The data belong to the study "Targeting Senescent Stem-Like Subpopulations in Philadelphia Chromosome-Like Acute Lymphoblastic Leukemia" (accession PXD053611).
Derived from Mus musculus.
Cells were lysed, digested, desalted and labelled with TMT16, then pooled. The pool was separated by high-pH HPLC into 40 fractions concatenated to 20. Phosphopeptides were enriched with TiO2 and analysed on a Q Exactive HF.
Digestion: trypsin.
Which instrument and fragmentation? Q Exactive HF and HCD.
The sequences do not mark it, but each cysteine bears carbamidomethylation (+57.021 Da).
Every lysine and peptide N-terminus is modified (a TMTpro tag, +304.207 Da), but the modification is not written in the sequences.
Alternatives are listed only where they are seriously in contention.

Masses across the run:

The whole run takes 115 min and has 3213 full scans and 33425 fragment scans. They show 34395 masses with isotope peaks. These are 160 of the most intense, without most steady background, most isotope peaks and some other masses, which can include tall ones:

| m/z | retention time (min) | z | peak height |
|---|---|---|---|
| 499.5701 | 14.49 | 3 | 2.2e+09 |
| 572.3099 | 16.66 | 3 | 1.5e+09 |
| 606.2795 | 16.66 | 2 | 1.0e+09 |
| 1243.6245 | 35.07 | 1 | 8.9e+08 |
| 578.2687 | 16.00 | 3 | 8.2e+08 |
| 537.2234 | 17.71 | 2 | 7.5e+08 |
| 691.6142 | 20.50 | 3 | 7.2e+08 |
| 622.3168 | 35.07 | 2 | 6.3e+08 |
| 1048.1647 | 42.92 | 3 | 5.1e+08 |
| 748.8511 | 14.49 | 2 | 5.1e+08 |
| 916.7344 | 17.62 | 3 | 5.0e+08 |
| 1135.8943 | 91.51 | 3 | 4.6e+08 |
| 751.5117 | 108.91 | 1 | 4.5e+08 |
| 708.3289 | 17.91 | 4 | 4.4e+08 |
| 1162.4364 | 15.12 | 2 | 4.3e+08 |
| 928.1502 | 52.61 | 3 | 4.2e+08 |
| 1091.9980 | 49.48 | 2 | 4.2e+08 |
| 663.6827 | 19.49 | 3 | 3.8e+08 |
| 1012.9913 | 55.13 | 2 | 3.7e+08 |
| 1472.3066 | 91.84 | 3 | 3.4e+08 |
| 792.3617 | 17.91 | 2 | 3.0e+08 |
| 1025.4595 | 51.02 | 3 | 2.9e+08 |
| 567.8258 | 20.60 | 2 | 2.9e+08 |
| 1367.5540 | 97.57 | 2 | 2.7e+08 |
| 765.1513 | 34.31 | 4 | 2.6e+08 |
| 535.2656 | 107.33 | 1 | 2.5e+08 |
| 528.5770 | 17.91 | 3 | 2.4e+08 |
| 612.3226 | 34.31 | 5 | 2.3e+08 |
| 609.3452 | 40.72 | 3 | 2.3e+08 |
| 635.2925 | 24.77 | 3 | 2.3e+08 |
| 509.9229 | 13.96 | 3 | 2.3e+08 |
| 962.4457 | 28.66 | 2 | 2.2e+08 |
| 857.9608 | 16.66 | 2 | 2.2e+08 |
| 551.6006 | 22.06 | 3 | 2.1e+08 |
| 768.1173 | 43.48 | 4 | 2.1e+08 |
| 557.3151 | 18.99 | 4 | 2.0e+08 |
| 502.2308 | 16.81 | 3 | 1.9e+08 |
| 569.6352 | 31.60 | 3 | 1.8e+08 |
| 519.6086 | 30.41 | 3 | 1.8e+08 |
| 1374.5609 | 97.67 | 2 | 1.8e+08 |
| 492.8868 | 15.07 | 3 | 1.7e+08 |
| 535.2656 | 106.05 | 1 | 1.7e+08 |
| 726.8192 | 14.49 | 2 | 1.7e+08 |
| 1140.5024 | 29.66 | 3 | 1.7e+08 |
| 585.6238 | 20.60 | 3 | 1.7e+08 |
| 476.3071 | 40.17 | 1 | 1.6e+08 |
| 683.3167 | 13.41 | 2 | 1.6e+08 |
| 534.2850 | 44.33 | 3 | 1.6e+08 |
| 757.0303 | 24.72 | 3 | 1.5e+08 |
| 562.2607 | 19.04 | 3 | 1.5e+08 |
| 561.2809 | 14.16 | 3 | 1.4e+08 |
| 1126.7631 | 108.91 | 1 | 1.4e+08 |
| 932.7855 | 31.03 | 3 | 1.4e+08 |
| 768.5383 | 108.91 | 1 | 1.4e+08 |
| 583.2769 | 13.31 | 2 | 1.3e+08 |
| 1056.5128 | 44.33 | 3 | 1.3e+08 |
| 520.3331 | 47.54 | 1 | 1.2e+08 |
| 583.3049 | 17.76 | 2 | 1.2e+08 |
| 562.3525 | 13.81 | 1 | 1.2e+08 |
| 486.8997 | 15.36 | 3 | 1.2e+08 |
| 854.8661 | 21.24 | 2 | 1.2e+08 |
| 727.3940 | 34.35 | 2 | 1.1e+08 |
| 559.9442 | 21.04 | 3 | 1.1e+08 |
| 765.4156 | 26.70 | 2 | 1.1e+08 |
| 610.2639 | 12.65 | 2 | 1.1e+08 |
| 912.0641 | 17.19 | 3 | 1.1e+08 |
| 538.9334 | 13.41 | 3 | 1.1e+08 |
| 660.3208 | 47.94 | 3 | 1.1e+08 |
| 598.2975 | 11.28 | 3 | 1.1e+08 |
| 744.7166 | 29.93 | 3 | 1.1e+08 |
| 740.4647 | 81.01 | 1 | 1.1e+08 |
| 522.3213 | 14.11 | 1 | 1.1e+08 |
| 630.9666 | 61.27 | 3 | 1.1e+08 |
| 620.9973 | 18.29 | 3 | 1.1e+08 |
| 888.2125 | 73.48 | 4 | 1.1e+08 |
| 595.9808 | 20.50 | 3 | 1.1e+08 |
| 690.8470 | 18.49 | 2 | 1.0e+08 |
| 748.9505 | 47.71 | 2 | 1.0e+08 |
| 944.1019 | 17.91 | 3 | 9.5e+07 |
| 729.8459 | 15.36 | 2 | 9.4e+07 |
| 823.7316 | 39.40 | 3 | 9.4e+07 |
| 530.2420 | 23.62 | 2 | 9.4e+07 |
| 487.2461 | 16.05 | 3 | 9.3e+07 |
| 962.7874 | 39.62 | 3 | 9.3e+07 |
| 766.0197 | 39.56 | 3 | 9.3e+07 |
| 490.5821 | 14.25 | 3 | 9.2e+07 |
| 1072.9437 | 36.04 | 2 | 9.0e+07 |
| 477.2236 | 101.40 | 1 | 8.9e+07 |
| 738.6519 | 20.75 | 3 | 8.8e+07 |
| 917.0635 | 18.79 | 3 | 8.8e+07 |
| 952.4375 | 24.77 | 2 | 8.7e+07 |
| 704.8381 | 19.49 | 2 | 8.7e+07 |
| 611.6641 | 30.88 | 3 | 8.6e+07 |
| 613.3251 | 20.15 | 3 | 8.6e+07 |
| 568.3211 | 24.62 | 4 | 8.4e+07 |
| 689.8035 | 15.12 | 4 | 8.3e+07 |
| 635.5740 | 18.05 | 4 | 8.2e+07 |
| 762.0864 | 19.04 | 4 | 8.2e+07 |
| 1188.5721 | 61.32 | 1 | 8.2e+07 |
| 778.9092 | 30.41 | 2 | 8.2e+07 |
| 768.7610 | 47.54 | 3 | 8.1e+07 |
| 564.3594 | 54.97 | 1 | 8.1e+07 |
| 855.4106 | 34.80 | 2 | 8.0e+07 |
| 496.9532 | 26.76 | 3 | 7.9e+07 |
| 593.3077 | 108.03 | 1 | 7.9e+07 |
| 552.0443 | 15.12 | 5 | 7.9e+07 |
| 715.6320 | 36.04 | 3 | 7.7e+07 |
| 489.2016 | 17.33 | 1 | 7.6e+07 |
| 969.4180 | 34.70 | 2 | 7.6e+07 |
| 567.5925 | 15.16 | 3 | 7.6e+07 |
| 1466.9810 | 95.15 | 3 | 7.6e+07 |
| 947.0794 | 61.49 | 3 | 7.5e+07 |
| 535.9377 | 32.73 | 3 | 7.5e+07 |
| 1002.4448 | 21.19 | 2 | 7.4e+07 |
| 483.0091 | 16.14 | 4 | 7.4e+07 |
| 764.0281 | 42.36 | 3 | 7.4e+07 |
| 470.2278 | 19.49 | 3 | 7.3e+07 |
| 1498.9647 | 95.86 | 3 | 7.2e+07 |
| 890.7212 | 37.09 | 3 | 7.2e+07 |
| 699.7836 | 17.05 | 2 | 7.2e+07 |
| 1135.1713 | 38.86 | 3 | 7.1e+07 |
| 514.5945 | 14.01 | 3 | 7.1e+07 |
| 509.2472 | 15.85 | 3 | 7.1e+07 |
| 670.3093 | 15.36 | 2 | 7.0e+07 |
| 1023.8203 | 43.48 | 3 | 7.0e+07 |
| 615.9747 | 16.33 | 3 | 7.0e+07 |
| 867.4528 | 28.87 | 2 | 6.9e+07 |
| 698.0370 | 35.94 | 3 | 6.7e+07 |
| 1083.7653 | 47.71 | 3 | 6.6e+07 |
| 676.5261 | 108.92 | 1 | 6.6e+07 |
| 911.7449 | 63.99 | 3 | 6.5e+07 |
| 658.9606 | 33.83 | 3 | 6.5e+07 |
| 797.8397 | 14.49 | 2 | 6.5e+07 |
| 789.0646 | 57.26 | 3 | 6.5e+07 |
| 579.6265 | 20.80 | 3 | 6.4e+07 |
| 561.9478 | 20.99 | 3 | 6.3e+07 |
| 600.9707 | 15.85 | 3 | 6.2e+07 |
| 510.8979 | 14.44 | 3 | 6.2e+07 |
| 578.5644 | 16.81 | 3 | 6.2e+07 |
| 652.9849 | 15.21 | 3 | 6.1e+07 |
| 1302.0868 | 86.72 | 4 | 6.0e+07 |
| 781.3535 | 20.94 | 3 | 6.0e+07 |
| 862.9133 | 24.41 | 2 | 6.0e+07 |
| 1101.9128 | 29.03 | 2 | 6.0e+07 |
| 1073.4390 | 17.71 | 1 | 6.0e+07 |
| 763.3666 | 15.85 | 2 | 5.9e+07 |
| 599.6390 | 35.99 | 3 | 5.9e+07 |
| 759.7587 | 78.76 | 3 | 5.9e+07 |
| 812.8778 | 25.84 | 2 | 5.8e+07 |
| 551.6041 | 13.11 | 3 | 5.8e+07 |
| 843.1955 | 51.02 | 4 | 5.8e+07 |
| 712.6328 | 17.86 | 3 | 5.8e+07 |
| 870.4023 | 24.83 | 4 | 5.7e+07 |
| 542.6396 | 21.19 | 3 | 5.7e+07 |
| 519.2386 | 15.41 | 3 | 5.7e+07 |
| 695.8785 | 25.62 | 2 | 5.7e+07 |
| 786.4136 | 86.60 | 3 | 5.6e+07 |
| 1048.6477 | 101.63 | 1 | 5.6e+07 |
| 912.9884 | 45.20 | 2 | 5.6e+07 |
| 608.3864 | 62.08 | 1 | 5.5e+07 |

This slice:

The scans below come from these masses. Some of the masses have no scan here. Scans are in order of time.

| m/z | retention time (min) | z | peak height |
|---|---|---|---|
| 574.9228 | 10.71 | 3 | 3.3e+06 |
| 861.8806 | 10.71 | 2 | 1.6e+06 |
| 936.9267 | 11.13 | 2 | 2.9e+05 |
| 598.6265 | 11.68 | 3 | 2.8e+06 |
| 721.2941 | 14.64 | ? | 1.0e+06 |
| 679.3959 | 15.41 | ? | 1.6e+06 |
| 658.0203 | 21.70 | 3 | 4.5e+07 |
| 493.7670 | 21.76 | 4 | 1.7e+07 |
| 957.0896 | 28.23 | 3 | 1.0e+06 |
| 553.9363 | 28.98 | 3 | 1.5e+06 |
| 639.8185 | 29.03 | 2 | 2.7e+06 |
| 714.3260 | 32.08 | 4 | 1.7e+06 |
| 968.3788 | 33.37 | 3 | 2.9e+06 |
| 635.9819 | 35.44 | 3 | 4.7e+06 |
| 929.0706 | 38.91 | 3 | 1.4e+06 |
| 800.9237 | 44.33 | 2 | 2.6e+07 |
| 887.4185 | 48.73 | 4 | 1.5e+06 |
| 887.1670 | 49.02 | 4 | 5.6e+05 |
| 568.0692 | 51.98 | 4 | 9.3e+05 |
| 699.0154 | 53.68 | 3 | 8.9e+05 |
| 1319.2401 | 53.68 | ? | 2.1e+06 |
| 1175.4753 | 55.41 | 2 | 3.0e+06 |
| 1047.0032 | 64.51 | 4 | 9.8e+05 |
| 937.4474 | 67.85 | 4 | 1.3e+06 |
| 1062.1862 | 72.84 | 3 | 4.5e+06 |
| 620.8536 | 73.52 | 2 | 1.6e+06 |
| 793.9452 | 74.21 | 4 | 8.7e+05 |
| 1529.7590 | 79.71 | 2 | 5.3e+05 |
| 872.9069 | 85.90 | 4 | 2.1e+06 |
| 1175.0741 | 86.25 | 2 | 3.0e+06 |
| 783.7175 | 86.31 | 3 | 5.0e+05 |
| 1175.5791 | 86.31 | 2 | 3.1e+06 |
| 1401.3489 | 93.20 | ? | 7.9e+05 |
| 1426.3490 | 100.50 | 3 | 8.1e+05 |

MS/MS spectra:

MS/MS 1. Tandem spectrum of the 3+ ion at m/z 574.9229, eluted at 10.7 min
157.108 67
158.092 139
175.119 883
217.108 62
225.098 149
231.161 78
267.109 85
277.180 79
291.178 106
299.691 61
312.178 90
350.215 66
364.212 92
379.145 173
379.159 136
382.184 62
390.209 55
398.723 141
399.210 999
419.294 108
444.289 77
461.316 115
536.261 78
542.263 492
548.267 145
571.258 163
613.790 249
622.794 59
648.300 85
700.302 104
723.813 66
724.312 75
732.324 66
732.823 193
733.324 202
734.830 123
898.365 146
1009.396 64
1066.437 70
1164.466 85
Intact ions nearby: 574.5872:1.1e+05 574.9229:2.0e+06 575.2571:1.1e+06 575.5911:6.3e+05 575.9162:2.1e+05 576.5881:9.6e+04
Ion assignments: y1-18 157.11; y1-17 158.09; y1 175.12; SH internal 225.10; b1^2 231.16; HE internal 267.11; b2-17^2 291.18; b2^2 299.69; y2 312.18; b3^2 364.21; y3-17 382.18; b4-98^2 398.72; y3 399.21; b1 461.32; p-98^3 542.26; y5 571.26; b8-98^2 613.79; y6 700.30; y8-98 898.37; y10-98 1164.47
ID: RHES(+79.97)EEGDSHR, probability 0.99

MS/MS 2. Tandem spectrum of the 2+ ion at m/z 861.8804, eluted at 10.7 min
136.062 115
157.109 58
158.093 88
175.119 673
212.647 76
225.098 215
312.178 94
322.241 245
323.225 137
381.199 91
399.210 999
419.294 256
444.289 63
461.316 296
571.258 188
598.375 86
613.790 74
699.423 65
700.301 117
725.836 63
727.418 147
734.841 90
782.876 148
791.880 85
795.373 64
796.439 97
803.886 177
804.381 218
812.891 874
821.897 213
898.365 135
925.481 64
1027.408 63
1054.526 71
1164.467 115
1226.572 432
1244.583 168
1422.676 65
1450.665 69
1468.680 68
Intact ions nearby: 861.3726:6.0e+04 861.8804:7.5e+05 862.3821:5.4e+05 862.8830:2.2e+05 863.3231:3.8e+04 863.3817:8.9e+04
Same neutral mass as scan 1, in a different charge state and at about the same time. Recurring here: scan 1's b1, y1, y2, y3, y5 and y6.
Ion assignments: y1-18 157.11; y1-17 158.09; y1 175.12; SH internal 225.10; y2 312.18; y3-18 381.20; y3 399.21; b1 461.32; y5 571.26; b2 598.38; b8-98^2 613.79; a3 699.42; y6 700.30; b10-98^2 725.84; b3 727.42; b4-98 796.44; p-98^2 812.89; y8-98 898.37; b5-98 925.48; y9-98 1027.41; b6-98 1054.53; y10-98 1164.47; b8-98 1226.57; b10-98 1450.67
ID: RHES(+79.97)EEGDSHR, probability 0.99

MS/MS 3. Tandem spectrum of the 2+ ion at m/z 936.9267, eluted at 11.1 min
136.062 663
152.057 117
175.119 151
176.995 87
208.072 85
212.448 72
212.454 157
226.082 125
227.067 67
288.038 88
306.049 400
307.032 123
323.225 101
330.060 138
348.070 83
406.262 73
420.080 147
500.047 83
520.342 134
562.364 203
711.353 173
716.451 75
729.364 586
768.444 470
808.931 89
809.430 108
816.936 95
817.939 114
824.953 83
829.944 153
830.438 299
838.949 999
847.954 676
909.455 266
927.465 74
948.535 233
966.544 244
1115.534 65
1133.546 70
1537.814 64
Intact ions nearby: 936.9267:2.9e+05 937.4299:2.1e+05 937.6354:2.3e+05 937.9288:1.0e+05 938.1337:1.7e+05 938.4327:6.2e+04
Ion assignments: y1 175.12; b1 406.26; b2 562.36; y6-18 711.35; y6 729.36; b4-98 768.44; y8-98 909.46
ID: TRHS(+79.97)PT(+79.97)PQQSNR, probability 0.60; or TRHS(+79.97)PTPQQS(+79.97)NR, probability 0.30
These differ only in where the modification sits.

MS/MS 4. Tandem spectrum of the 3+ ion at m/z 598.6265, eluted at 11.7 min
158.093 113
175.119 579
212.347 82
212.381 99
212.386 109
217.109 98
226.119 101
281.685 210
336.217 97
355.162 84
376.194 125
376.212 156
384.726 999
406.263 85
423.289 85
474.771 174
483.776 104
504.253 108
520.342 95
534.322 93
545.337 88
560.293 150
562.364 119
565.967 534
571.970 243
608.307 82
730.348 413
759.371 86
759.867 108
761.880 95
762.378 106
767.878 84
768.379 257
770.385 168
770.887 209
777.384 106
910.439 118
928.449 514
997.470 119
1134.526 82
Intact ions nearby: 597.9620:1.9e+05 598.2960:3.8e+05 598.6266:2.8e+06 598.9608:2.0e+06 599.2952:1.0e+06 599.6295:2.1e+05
Ion assignments: y1-17 158.09; y1 175.12; b2^2 281.69; PQ(+0.98)Q internal 355.16; y3 376.19; b4-18^2 384.73; b1 406.26; b6-98^2 483.78; y4 504.25; b2-17 545.34; b2 562.36; p-98^3 565.97; y6 730.35; y8-98 910.44; y9-98 997.47; y10-98 1134.53
ID: TRHSPT(+79.97)PQ(+0.98)QSNR, probability 0.40

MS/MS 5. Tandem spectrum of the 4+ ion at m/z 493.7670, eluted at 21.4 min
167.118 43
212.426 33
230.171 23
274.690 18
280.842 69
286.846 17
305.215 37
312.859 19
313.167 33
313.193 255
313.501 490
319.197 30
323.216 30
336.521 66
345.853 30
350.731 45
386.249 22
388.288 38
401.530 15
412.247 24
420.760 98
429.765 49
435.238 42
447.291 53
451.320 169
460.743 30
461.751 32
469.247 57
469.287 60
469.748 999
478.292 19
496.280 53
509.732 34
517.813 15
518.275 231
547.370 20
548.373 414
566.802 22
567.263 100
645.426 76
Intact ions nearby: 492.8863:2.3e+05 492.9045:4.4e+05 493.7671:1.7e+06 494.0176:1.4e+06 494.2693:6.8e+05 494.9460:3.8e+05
Ion assignments: y2^2 274.69; intact tag 305.22; y3^2 323.22; b3-98^2 350.73; b4-98^2 386.25; b4^2 435.24; y1 451.32; b5-98^2 469.75; b5-18^2 509.73; b6-98^2 518.28; y2 548.37; b7-98^2 566.80; b6^2 567.26; y3 645.43
ID: RRT(+79.97)AS(+79.97)PPPPPK, probability 0.99

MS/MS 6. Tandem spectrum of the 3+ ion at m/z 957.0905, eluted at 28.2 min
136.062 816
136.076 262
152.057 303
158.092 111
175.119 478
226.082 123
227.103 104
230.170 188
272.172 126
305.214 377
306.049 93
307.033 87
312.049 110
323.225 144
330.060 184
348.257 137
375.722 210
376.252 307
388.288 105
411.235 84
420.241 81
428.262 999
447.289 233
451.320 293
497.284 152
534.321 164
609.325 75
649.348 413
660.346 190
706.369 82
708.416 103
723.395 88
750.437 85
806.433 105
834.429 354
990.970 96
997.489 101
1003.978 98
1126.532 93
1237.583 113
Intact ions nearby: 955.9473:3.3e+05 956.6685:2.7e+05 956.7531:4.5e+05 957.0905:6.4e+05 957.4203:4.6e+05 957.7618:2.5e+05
Ion assignments: Imm-Y 136.08; y1-17 158.09; y1 175.12; PE internal 227.10; intact tag 305.21; a1 348.26; y7-98^2 375.72; b1 376.25; y4-17 411.24; y4 428.26; b2 447.29; y5-98 497.28; b3 534.32; b4 649.35; b5 706.37; y7-98 750.44; a6 806.43; b6 834.43; b7 997.49; b8 1126.53
ID: AASDGQYENQSPEATS(+79.97)PRS(+79.97)PGVR at M+1, probability 0.70; or AASDGQYENQS(+79.97)PEATSPRS(+79.97)PGVR at M+1, probability 0.25
These differ only in where the modification sits.

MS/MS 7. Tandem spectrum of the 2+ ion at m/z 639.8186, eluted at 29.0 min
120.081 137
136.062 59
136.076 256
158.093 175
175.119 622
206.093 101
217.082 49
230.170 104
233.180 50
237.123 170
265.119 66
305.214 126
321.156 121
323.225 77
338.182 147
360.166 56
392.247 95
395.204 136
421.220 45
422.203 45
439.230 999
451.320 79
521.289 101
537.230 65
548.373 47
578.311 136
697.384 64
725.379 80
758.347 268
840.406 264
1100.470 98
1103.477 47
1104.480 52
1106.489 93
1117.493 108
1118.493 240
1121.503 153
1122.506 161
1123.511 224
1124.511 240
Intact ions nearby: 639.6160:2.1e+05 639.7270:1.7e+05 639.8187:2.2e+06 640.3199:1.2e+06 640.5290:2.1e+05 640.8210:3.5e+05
Ion assignments: Imm-F 120.08; Imm-Y 136.08; y1-17 158.09; y1 175.12; DT internal 217.08; TY-28 internal 237.12; TY internal 265.12; intact tag 305.21; y2-17 321.16; y2 338.18; b1 392.25; y3-18 421.22; y3-17 422.20; y3 439.23; b2 521.29; y4-17 537.23; b3 578.31; a4 697.38; b4 725.38; y6 758.35; b5 840.41
ID: SEGFDTYR, probability 0.99

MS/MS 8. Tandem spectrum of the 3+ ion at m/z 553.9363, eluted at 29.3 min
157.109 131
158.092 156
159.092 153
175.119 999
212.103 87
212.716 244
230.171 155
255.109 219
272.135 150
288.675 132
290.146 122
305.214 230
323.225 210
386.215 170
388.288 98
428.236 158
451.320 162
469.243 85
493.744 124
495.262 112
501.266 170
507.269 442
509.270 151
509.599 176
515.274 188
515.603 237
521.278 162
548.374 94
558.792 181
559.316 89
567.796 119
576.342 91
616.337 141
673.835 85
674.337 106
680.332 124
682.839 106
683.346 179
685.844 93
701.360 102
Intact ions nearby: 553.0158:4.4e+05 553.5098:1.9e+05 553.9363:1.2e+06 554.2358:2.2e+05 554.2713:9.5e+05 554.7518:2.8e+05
Ion assignments: y1-18 157.11; y1-17 158.09; Imm-W 159.09; y1 175.12; y2-18 272.14; b2^2 288.68; y2 290.15; intact tag 305.21; y3-18 428.24; y8-98^2 493.74; p-98^3 521.28; b7-98^2 558.79; b2-17 559.32; b2 576.34; b3-17 616.34
ID: RDGWS(+79.97)LDRDR, probability 0.90

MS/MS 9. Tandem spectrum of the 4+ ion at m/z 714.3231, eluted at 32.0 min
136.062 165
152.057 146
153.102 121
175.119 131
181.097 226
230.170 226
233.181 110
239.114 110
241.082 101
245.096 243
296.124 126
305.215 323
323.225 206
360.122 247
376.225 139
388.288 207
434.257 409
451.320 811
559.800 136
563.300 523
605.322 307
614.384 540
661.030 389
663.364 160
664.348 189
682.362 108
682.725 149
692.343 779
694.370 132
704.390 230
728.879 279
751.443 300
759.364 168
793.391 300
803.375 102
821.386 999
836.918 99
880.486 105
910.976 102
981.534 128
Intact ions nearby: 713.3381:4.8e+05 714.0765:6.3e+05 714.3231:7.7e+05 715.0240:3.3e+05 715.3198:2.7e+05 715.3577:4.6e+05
Ion assignments: TH internal 239.11; PM(+15.99) internal 245.10; intact tag 305.22; PM(+15.99)D internal 360.12; y3^2 376.23; b1 434.26; y1 451.32; y6^2 559.80; b2 563.30; y2 614.38; a3 664.35; b3 692.34; y9-98^2 694.37; y3 751.44; a4 793.39; b4-18 803.38; b4 821.39; y4 880.49; y5 981.53
ID: EEEEPM(+15.99)DTSS(+79.97)VTHTEHYK at M+1, probability 0.55; or EEEEPM(+15.99)DTSSVT(+79.97)HTEHYK at M+1, probability 0.20; or EEEEPM(+15.99)DTS(+79.97)SVTHTEHYK at M+1, probability 0.10; or EEEEPM(+15.99)DT(+79.97)SSVTHTEHYK at M+1, probability 0.05
These differ only in where the modification sits.

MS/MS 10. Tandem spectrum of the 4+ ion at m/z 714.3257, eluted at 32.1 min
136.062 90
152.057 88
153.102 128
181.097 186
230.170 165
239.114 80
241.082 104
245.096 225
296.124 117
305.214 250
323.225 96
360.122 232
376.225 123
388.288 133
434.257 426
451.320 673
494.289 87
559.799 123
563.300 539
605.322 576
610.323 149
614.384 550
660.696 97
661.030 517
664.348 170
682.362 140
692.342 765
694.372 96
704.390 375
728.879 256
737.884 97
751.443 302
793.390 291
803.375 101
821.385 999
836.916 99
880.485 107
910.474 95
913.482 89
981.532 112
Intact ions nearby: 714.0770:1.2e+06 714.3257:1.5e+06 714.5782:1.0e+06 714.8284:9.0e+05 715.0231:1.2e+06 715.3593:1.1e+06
Ion assignments: TH internal 239.11; PM(+15.99) internal 245.10; intact tag 305.21; PM(+15.99)D internal 360.12; y3^2 376.23; b1 434.26; y1 451.32; y6^2 559.80; b2 563.30; y7^2 610.32; y2 614.38; a3 664.35; b3 692.34; y9-98^2 694.37; y10-98^2 737.88; y3 751.44; a4 793.39; b4-18 803.38; b4 821.39; y4 880.49; y5 981.53
ID: EEEEPM(+15.99)DTSS(+79.97)VTHTEHYK at M+1, probability 0.70; or EEEEPM(+15.99)DTS(+79.97)SVTHTEHYK at M+1, probability 0.25
These differ only in where the modification sits.

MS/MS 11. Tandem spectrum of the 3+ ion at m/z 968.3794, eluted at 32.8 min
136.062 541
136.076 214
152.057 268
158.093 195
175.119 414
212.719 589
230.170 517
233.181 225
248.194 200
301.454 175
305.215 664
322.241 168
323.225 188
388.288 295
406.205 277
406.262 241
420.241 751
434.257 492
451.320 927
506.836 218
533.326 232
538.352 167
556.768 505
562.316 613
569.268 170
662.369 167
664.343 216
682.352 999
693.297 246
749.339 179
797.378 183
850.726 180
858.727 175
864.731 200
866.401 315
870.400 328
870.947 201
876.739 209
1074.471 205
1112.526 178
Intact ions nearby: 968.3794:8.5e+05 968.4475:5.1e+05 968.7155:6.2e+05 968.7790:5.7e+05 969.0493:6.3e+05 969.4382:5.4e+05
Ion assignments: Imm-Y 136.08; y1-17 158.09; y1 175.12; intact tag 305.22; y4 406.21; b1 420.24; b8^2 556.77; y5 569.27; y6-18 664.34; y6 682.35; y7 797.38; y8-98 866.40; b8 1112.53
ID: DGYGGSRDS(+79.97)YS(+79.97)SSRS(+79.97)DLYSSGR, probability 0.35; or DGYGGSRDSY(+79.97)S(+79.97)SSRS(+79.97)DLYSSGR, probability 0.15; or DGYGGSRDS(+79.97)Y(+79.97)SSSRS(+79.97)DLYSSGR, probability 0.15; or DGYGGSRDS(+79.97)YS(+79.97)SS(+79.97)RSDLYSSGR, probability 0.05
These differ only in where the modification sits.

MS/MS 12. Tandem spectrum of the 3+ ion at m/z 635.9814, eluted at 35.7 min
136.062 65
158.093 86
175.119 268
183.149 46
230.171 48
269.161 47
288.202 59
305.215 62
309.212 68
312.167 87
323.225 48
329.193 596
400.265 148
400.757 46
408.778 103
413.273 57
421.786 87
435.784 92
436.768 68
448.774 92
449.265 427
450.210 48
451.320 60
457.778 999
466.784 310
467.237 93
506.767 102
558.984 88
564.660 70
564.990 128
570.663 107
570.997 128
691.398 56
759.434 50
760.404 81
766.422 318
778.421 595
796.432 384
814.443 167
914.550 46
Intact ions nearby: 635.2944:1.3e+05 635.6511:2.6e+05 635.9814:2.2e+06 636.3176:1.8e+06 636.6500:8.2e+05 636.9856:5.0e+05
Ion assignments: y1-17 158.09; y1 175.12; intact tag 305.22; b2^2 309.21; y3-17 312.17; y3 329.19; b4-98^2 400.27; b5-98^2 457.78; b5^2 506.77; y8-98 796.43; b5-98 914.55
ID: RRIS(+79.97)DPLTSS(+79.97)PGR, probability 0.75; or RRIS(+79.97)DPLTS(+79.97)SPGR, probability 0.10
These differ only in where the modification sits.

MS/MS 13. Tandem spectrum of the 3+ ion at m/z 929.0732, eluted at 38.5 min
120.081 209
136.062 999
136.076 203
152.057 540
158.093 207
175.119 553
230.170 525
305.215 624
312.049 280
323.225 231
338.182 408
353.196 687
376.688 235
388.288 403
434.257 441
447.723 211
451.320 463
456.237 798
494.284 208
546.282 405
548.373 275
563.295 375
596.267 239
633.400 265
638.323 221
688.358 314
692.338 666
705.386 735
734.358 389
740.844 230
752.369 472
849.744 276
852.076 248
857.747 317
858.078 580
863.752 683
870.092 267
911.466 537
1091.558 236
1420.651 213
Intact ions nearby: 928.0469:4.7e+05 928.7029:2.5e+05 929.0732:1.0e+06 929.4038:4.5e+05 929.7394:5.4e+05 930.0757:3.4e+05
Ion assignments: Imm-F 120.08; Imm-Y 136.08; y1-17 158.09; y1 175.12; intact tag 305.22; y2 338.18; b3^2 353.20; y5^2 376.69; b1 434.26; b5-98^2 456.24; y3 494.28; b3-17 688.36; b3 705.39; y5-18 734.36; y12-98^2 740.84; y5 752.37; b5-98 911.47
ID: ERDHS(+79.97)PTPS(+79.97)VFNSDEERYR, probability 0.40; or ERDHS(+79.97)PTPSVFNS(+79.97)DEERYR, probability 0.30; or ERDHS(+79.97)PT(+79.97)PSVFNSDEERYR, probability 0.15
These differ only in where the modification sits.

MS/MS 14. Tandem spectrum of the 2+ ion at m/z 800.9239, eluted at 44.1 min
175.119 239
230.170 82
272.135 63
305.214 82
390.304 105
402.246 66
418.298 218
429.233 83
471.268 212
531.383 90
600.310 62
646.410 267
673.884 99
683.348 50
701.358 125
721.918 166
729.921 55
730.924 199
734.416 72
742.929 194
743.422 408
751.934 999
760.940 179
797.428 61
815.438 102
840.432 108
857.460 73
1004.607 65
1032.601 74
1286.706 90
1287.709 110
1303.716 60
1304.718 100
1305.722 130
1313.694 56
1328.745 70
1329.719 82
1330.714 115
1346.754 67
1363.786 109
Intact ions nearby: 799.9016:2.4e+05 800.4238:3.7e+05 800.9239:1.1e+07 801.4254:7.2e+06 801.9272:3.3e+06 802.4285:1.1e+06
Ion assignments: no assignments
ID: no peptide assigned

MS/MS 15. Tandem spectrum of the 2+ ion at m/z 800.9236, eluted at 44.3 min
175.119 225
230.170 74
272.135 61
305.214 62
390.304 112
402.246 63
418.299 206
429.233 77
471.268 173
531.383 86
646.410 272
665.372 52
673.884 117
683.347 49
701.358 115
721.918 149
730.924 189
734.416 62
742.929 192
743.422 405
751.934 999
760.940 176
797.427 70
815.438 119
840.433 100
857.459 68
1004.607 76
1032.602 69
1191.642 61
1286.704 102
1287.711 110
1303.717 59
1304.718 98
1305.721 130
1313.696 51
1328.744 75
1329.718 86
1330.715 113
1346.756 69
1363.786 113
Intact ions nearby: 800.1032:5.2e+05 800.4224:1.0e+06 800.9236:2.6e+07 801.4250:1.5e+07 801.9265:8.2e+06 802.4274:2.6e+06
Ion assignments: no assignments
ID: unassigned

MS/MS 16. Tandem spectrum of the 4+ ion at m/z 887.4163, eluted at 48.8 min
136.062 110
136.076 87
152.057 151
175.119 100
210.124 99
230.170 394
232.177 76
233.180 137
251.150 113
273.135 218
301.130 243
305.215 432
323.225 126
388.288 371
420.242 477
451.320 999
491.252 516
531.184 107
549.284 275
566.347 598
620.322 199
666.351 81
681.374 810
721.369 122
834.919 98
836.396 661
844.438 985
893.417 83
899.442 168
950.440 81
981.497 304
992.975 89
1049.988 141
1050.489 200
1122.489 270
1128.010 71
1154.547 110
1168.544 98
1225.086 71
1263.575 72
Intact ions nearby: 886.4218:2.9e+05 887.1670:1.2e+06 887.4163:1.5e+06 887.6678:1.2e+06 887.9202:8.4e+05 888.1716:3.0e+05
Ion assignments: Imm-Y 136.08; IH internal 251.15; HY-28 internal 273.14; HY internal 301.13; intact tag 305.22; b1 420.24; y1 451.32; y5^2 491.25; HYDD internal 531.18; b2 549.28; y2 566.35; b3 620.32; y3 681.37; b4 721.37; b11^2 834.92; b5 836.40; y4 844.44; b6 893.42; b12^2 899.44; b7 950.44; y5 981.50; b15^2 1049.99; b15^2+i 1050.49; b9 1122.49; b17-98^2 1128.01
ID: DEATDGGGDNKEGEDSS(+79.97)VIHYDDK at M+1, probability 0.55; or DEATDGGGDNKEGEDS(+79.97)SVIHYDDK at M+1, probability 0.40
These differ only in where the modification sits.

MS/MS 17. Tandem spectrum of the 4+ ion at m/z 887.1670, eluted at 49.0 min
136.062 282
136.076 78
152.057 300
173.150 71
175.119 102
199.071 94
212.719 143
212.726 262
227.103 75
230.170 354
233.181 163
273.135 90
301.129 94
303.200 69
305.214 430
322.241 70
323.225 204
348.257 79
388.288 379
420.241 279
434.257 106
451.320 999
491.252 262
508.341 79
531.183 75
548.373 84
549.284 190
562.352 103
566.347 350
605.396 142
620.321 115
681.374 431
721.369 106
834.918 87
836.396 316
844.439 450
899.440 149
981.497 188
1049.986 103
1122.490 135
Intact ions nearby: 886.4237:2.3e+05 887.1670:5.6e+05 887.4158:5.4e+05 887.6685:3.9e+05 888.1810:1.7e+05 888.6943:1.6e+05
Ion assignments: Imm-Y 136.08; HY-28 internal 273.14; HY internal 301.13; intact tag 305.21; b1 420.24; y1 451.32; y5^2 491.25; HYDD internal 531.18; b2 549.28; KE internal 562.35; y2 566.35; b3 620.32; y3 681.37; b4 721.37; b11^2 834.92; b5 836.40; y4 844.44; b12^2 899.44; y5 981.50; b15^2 1049.99; b9 1122.49
ID: DEATDGGGDNKEGEDSS(+79.97)VIHYDDK, probability 0.50; or DEATDGGGDNKEGEDS(+79.97)SVIHYDDK, probability 0.45
These differ only in where the modification sits.

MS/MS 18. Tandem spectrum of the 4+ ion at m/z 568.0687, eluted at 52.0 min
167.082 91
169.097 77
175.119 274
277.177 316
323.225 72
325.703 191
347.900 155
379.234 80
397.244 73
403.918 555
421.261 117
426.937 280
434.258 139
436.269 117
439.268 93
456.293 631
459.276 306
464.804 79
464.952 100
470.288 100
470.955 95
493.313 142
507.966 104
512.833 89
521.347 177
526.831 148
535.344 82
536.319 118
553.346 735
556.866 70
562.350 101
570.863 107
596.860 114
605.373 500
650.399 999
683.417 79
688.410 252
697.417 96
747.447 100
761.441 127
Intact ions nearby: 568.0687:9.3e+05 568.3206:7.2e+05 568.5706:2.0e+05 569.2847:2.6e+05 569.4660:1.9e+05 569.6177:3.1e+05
Ion assignments: PA internal 169.10; y1 175.12; y5^2 277.18; y6^2 325.70; PPAL internal 379.23; b1 434.26; y4-17 439.27; y4 456.29; b5-17^2 470.29; b6-17^2 526.83; b6^2 535.34; y5-17 536.32; y5 553.35; b7-17^2 562.35; b7^2 570.86; b8-98^2 605.37; y6 650.40; b10-98^2 697.42
ID: ERRPLIAS(+79.97)PSQPPPALR, probability 0.95

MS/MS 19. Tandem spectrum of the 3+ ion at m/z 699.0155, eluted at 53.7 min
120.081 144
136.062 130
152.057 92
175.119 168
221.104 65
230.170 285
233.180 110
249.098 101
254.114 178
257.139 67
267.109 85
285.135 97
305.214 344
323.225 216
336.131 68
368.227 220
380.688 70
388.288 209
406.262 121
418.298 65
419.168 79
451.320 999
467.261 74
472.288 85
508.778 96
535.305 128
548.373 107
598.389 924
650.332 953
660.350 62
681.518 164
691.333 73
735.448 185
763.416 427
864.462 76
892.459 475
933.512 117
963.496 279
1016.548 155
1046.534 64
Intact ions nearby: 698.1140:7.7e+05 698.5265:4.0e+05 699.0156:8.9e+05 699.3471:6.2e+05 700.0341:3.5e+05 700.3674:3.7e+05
Ion assignments: Imm-F 120.08; EH-18 internal 249.10; HF-28 internal 257.14; EH internal 267.11; HF internal 285.14; intact tag 305.21; y3^2 368.23; b1 406.26; y1 451.32; y5-98^2 467.26; b2 535.31; y2 598.39; b3 650.33; y3 735.45; b4 763.42; a5 864.46; b5 892.46; y5-98 933.51; b6 963.50; b7-18 1046.53
ID: TEDLEATS(+79.97)EHFK, probability 0.95

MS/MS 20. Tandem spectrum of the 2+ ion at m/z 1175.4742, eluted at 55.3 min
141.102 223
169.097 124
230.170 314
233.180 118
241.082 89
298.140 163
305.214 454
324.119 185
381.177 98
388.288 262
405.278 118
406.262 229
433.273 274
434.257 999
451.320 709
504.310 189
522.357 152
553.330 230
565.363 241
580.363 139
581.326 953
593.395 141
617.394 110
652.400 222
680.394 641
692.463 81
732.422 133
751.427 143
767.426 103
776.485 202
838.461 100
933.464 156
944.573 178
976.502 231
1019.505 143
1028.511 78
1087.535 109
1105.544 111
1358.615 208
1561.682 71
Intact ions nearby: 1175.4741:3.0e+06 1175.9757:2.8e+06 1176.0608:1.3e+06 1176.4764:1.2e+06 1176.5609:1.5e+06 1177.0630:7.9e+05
Ion assignments: intact tag 305.21; a1 406.26; b1 434.26; y1 451.32; a2 553.33; y2 565.36; b2 581.33; a3 652.40; b3 680.39; y4 751.43; b4 767.43; y5 838.46
ID: EFVSS(+79.97)DES(+79.97)S(+79.97)SGENK, probability 0.85

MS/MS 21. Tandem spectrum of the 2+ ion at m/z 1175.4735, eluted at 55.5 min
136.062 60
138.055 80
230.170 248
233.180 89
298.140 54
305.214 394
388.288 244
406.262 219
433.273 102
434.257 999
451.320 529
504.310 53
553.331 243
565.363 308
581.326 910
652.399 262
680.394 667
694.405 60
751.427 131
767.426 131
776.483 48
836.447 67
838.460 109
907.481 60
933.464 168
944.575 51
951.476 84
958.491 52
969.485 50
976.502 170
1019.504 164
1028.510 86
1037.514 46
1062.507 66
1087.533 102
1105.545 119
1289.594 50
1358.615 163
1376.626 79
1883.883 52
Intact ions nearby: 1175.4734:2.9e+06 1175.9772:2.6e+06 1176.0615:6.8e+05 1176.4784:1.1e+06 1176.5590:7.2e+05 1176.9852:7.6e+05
Same precursor as scan 20 and at about the same time. The peaks in common include scan 20's b1, b2, b3, b4, y1, y2, y4 and y5.
Ion assignments: intact tag 305.21; a1 406.26; b1 434.26; y1 451.32; a2 553.33; y2 565.36; b2 581.33; a3 652.40; b3 680.39; y3 694.41; y4 751.43; b4 767.43; b5-98 836.45; y5 838.46; y6-98 907.48; b6-98 951.48
ID: EFVSS(+79.97)DES(+79.97)S(+79.97)SGENK, probability 0.90

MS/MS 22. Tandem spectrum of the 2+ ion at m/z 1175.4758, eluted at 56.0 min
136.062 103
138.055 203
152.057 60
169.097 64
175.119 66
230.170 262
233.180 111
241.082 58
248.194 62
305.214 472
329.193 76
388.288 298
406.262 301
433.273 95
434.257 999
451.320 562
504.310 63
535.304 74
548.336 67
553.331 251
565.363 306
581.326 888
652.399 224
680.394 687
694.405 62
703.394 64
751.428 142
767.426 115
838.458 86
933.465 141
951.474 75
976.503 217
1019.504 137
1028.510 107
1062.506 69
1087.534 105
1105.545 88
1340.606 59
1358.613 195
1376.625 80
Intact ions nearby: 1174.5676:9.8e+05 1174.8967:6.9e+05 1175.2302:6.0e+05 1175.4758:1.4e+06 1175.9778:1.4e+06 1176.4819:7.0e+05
Same precursor as scan 20. Recurring here: scan 20's b1, b2, b3, b4, y1, y2, y4 and y5.
Ion assignments: intact tag 305.21; a1 406.26; b1 434.26; y1 451.32; y2-17 548.34; a2 553.33; y2 565.36; b2 581.33; a3 652.40; b3 680.39; y3 694.41; y4 751.43; b4 767.43; y5 838.46; b6-98 951.47
ID: EFVSS(+79.97)DES(+79.97)S(+79.97)SGENK, probability 0.90

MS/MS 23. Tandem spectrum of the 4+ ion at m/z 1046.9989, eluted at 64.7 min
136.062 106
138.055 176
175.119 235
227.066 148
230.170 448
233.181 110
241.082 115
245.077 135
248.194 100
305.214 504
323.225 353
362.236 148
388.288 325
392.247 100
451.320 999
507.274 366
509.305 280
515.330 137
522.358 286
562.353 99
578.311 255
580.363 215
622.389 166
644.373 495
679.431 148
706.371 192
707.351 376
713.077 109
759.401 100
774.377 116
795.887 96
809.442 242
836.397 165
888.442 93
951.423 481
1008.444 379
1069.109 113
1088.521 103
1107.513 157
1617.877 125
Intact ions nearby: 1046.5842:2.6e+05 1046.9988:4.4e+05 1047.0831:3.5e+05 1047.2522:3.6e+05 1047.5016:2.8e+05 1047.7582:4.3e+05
Ion assignments: y1 175.12; ED-18 internal 227.07; ED internal 245.08; intact tag 305.21; b1 392.25; b2 507.27; y4 515.33; b3 578.31; y5 644.37; b4 707.35; y13^3 713.08; y6 759.40; y11^2 809.44; b5 836.40; y7 888.44; b6 951.42; b7 1008.44; y13^2 1069.11; y9 1088.52; b8 1107.51; y11 1617.88
ID: SDAEEDGVTGS(+79.97)QDEEDSKPKAEEDEILNR, probability 0.65; or SDAEEDGVT(+79.97)GSQDEEDSKPKAEEDEILNR, probability 0.25; or SDAEEDGVTGSQDEEDS(+79.97)KPKAEEDEILNR, probability 0.05
These differ only in where the modification sits.

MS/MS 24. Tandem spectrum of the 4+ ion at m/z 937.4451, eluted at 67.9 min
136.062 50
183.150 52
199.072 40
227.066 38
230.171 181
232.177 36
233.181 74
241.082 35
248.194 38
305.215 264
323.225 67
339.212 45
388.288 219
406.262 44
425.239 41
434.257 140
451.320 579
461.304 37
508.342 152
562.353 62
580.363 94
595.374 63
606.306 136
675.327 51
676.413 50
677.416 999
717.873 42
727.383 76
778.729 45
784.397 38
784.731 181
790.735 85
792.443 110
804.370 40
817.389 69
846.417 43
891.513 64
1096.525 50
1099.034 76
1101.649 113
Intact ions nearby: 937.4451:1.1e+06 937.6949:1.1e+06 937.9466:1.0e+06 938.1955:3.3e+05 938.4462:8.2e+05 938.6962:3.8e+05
Ion assignments: intact tag 305.22; y3^2 339.21; a1 406.26; DPIV internal 425.24; b1 434.26; y1 451.32; y2-18 562.35; y2 580.36; b3 606.31; b4-98 675.33; y3 677.42; y4 792.44; b5-98 804.37; y5 891.51; b10^2 1096.53; y7 1101.65
ID: EGDS(+79.97)EKES(+79.97)EKS(+79.97)DGDPIVDPEK, probability 0.95

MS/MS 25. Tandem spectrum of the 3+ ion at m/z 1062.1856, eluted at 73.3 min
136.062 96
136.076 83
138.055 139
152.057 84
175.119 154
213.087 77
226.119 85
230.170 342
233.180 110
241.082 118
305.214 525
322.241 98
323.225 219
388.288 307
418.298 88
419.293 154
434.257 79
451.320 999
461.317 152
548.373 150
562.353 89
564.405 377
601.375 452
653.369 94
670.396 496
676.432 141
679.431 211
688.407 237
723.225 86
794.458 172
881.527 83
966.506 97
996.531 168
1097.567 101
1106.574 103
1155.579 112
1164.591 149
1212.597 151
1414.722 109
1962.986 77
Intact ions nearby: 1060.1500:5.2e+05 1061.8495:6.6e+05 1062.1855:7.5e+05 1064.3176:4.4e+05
Ion assignments: Imm-Y 136.08; intact tag 305.21; y1 451.32; b1 461.32; y2 564.41; b3-18 601.38; y3 679.43; b4-98 688.41; y4 794.46; y6 966.51
ID: RGTS(+79.97)PRPPEGGLGYS(+79.97)QLGDDDLK at M+1, probability 0.45; or RGTSPRPPEGGLGY(+79.97)S(+79.97)QLGDDDLK at M+1, probability 0.20; or RGTS(+79.97)PRPPEGGLGY(+79.97)SQLGDDDLK at M+1, probability 0.15; or RGT(+79.97)SPRPPEGGLGYS(+79.97)QLGDDDLK at M+1, probability 0.10
These differ only in where the modification sits.

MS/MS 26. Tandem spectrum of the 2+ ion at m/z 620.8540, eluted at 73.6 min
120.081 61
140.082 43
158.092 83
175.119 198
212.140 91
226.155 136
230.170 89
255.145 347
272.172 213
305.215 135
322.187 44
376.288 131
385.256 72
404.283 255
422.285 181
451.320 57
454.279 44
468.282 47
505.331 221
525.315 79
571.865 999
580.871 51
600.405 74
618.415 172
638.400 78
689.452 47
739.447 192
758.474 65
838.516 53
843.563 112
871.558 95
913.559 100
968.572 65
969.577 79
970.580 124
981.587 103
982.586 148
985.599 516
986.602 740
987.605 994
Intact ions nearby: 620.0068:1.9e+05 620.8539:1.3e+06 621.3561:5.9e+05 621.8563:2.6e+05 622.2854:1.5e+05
Ion assignments: y1-17 158.09; y1 175.12; y2-17 255.15; y2 272.17; intact tag 305.22; a1 376.29; y3 385.26; b1 404.28; y4-98 454.28; b2 505.33; y5-98 525.32; p-98^2 571.87; b3-18 600.41; b3 618.42; y6-98 638.40; b4 689.45; y7-98 739.45; b5-98 758.47; b6-98 871.56
ID: VTIAS(+79.97)LPR, probability 0.99

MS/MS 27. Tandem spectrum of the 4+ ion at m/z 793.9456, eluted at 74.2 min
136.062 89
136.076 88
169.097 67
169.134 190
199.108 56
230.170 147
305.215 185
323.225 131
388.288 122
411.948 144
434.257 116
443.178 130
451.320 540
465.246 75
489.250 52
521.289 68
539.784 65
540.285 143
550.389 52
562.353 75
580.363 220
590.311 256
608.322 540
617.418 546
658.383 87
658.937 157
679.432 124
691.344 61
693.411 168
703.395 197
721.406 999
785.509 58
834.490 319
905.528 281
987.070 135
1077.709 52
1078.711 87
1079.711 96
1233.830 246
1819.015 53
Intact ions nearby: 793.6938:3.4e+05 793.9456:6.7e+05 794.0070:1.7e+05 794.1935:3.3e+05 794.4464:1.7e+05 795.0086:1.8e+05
Ion assignments: AP internal 169.10; PT internal 199.11; intact tag 305.22; y5^3 411.95; b1 434.26; PTED internal 443.18; y1 451.32; b2 521.29; b3-18 590.31; b3 608.32; y5^2 617.42; y6-98^2 658.94; a4 693.41; b4-18 703.40; b4 721.41; b5 834.49; b6 905.53; y12-98^2 987.07; y5 1233.83
ID: ESSIIAPVPTEDVDT(+79.97)PPRKK at M+1, probability 0.98

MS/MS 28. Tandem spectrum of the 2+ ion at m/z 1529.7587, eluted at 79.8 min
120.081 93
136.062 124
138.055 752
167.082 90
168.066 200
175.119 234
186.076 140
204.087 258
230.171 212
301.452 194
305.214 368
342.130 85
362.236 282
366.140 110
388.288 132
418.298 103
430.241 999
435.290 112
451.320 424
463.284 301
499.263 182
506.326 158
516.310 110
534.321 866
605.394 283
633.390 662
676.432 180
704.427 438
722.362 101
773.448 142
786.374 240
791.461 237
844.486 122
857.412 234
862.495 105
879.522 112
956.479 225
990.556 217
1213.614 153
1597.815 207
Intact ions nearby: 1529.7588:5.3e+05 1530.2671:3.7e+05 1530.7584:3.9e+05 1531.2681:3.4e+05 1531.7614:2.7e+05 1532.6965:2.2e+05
Ion assignments: y1 175.12; intact tag 305.21; b1 362.24; y4 430.24; a2 435.29; b2 463.28; y5-98 499.26; a3 506.33; b3-18 516.31; b3 534.32; a4 605.39; b4 633.39; a5 676.43; b5 704.43; b6-18 773.45; y8-98 786.37; b6 791.46; b7-18 844.49; y9-98 857.41; b7 862.50; y10-98 956.48; b8 990.56; y13-98 1213.61; y17-98 1597.82
ID: GTAVASAQANSTPTSVASVVASAES(+79.97)PASR, probability 0.98

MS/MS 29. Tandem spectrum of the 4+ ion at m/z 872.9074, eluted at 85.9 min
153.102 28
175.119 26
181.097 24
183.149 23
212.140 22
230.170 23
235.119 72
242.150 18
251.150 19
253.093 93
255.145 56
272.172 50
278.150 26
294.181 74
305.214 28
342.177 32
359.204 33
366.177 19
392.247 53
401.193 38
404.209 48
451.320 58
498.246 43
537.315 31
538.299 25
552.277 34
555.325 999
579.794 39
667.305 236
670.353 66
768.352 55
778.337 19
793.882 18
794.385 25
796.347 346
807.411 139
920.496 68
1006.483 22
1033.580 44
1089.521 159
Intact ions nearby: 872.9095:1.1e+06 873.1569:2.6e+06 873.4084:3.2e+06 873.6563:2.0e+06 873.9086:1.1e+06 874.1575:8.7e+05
Ion assignments: y1 175.12; PH internal 235.12; IH internal 251.15; HD internal 253.09; y2-17 255.15; y2 272.17; intact tag 305.21; y3-17 342.18; y3 359.20; IHD internal 366.18; b1 392.25; y7^2 404.21; y5-18 537.32; y5-17 538.30; b2 552.28; y5 555.33; y6 670.35; y7 807.41; y8 920.50; y9 1033.58
ID: SCEEPLT(+79.97)PPPHS(+79.97)PTSMLQ(+0.98)LIHDPVSPR at M+1, probability 0.40; or SCEEPLT(+79.97)PPPHS(+79.97)PTSMLQLIHDPVSPR at M+2, probability 0.25; or SCEEPLT(+79.97)PPPHSPTS(+79.97)MLQLIHDPVSPR at M+2, probability 0.05; or SCEEPLTPPPHS(+79.97)PTS(+79.97)MLQLIHDPVSPR at M+2, probability 0.05

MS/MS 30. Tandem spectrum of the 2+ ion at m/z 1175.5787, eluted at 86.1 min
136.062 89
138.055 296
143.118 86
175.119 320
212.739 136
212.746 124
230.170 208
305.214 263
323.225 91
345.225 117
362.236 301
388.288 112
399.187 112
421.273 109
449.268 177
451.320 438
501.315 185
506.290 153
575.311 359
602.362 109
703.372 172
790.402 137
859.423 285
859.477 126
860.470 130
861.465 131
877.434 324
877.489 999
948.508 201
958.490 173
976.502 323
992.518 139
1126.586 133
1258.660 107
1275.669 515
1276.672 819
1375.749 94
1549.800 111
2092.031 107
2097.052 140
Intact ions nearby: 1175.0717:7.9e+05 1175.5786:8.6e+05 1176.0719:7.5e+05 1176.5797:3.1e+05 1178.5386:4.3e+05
Ion assignments: y1 175.12; intact tag 305.21; y3 345.23; b1 362.24; PSVD internal 399.19; a2 421.27; b2 449.27; y5 501.32; b3 506.29; b4-98 575.31; y6 602.36; b5-98 703.37; b6-98 790.40; y8-18 859.48; y8-17 860.47; b7-98 877.43; y8 877.49; b8-98 976.50; y9 992.52; y12 1275.67; y12+i 1276.67
ID: GSGS(+79.97)QSSVPSVDQFTGVGIR at M+1, probability 0.80; or GSGSQS(+79.97)SVPSVDQFTGVGIR at M+1, probability 0.10; or GSGSQSS(+79.97)VPSVDQFTGVGIR at M+1, probability 0.05
These differ only in where the modification sits.

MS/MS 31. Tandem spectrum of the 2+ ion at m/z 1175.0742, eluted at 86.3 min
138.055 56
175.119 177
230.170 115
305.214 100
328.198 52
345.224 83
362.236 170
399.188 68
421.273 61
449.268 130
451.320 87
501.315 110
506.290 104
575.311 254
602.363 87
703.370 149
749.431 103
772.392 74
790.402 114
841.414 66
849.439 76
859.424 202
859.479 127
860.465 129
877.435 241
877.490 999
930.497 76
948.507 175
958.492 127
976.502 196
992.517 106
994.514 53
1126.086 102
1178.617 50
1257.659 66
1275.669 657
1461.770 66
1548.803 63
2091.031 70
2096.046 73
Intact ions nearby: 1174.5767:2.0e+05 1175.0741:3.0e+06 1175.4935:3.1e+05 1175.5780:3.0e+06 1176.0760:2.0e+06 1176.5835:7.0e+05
Ion assignments: y1 175.12; intact tag 305.21; y3-17 328.20; y3 345.22; b1 362.24; PSVD internal 399.19; a2 421.27; b2 449.27; y5 501.32; b3 506.29; b4-98 575.31; y6 602.36; b5-98 703.37; y7 749.43; b6-98 790.40; y8-18 859.48; y8-17 860.47; b7-98 877.44; y8 877.49; b8-98 976.50; y9 992.52; p-98^2 1126.09; y11 1178.62; y12-18 1257.66; y12 1275.67; y14 1461.77; y15 1548.80
ID: GSGS(+79.97)QSSVPSVDQFTGVGIR, probability 0.98

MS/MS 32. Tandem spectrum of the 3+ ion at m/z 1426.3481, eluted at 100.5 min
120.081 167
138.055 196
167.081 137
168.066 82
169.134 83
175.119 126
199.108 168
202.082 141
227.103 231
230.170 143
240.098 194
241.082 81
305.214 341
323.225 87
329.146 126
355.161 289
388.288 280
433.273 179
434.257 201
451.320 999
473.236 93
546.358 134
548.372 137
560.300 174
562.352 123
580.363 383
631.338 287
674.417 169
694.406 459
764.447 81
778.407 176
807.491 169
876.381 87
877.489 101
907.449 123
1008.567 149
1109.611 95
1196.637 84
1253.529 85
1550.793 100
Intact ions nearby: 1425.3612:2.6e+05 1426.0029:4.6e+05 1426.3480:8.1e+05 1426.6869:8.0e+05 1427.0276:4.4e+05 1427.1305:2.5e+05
Ion assignments: Imm-F 120.08; EP-28 internal 199.11; SN internal 202.08; EP internal 227.10; intact tag 305.21; PEQ internal 355.16; b1 434.26; y1 451.32; b3-98 560.30; y2-18 562.35; y2 580.36; b4-98 631.34; y3 694.41; b5-98 778.41; y4 807.49; b5 876.38; b6-98 907.45; y6 1008.57; y7 1109.61; y8 1196.64; y11 1550.79
ID: EGS(+79.97)AFEDDDM(+15.99)LVSTSASNLLLEPEQSTSNLNEK at M+2, probability 0.85

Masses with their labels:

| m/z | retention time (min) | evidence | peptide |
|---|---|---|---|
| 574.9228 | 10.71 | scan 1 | RHES(+79.97)EEGDSHR |
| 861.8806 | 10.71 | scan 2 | RHES(+79.97)EEGDSHR |
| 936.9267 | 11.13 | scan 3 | TRHS(+79.97)PT(+79.97)PQQSNR (site uncertain) |
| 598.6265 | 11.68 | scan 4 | TRHSPT(+79.97)PQ(+0.98)QSNR (only a guess) |
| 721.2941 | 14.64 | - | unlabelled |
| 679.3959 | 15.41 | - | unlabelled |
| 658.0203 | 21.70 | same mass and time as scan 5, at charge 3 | RRT(+79.97)AS(+79.97)PPPPPK |
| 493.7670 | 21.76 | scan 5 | RRT(+79.97)AS(+79.97)PPPPPK |
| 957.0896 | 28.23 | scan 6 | AASDGQYENQSPEATS(+79.97)PRS(+79.97)PGVR at M+1 (site uncertain) |
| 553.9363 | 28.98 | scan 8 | RDGWS(+79.97)LDRDR |
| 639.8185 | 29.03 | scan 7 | SEGFDTYR |
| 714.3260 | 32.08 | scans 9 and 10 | EEEEPM(+15.99)DTSS(+79.97)VTHTEHYK at M+1 (site uncertain) |
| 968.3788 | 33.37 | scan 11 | DGYGGSRDS(+79.97)YS(+79.97)SSRS(+79.97)DLYSSGR (only a guess) |
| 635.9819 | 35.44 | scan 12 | RRIS(+79.97)DPLTSS(+79.97)PGR (site uncertain) |
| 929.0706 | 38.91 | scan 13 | ERDHS(+79.97)PTPS(+79.97)VFNSDEERYR (site uncertain) |
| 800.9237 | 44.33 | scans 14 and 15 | unlabelled |
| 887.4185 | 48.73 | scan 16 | DEATDGGGDNKEGEDSS(+79.97)VIHYDDK at M+1 (site uncertain) |
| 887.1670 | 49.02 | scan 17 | DEATDGGGDNKEGEDSS(+79.97)VIHYDDK (site uncertain) |
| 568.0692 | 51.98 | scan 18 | ERRPLIAS(+79.97)PSQPPPALR |
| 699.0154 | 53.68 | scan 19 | TEDLEATS(+79.97)EHFK |
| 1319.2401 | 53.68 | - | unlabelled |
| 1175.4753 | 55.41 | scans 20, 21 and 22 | EFVSS(+79.97)DES(+79.97)S(+79.97)SGENK |
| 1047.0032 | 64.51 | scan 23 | SDAEEDGVTGS(+79.97)QDEEDSKPKAEEDEILNR (site uncertain) |
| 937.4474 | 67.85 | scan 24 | EGDS(+79.97)EKES(+79.97)EKS(+79.97)DGDPIVDPEK |
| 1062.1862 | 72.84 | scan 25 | RGTS(+79.97)PRPPEGGLGYS(+79.97)QLGDDDLK at M+1 (site uncertain) |
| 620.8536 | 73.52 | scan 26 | VTIAS(+79.97)LPR |
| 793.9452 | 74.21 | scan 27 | ESSIIAPVPTEDVDT(+79.97)PPRKK at M+1 |
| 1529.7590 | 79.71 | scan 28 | GTAVASAQANSTPTSVASVVASAES(+79.97)PASR |
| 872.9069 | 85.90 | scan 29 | SCEEPLT(+79.97)PPPHS(+79.97)PTSMLQ(+0.98)LIHDPVSPR at M+1 (only a guess) |
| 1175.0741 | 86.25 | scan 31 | GSGS(+79.97)QSSVPSVDQFTGVGIR |
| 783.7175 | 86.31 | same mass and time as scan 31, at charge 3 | GSGS(+79.97)QSSVPSVDQFTGVGIR |
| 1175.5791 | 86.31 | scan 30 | GSGS(+79.97)QSSVPSVDQFTGVGIR at M+1 (site uncertain) |
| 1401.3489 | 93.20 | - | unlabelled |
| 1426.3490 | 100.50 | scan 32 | EGS(+79.97)AFEDDDM(+15.99)LVSTSASNLLLEPEQSTSNLNEK at M+2 |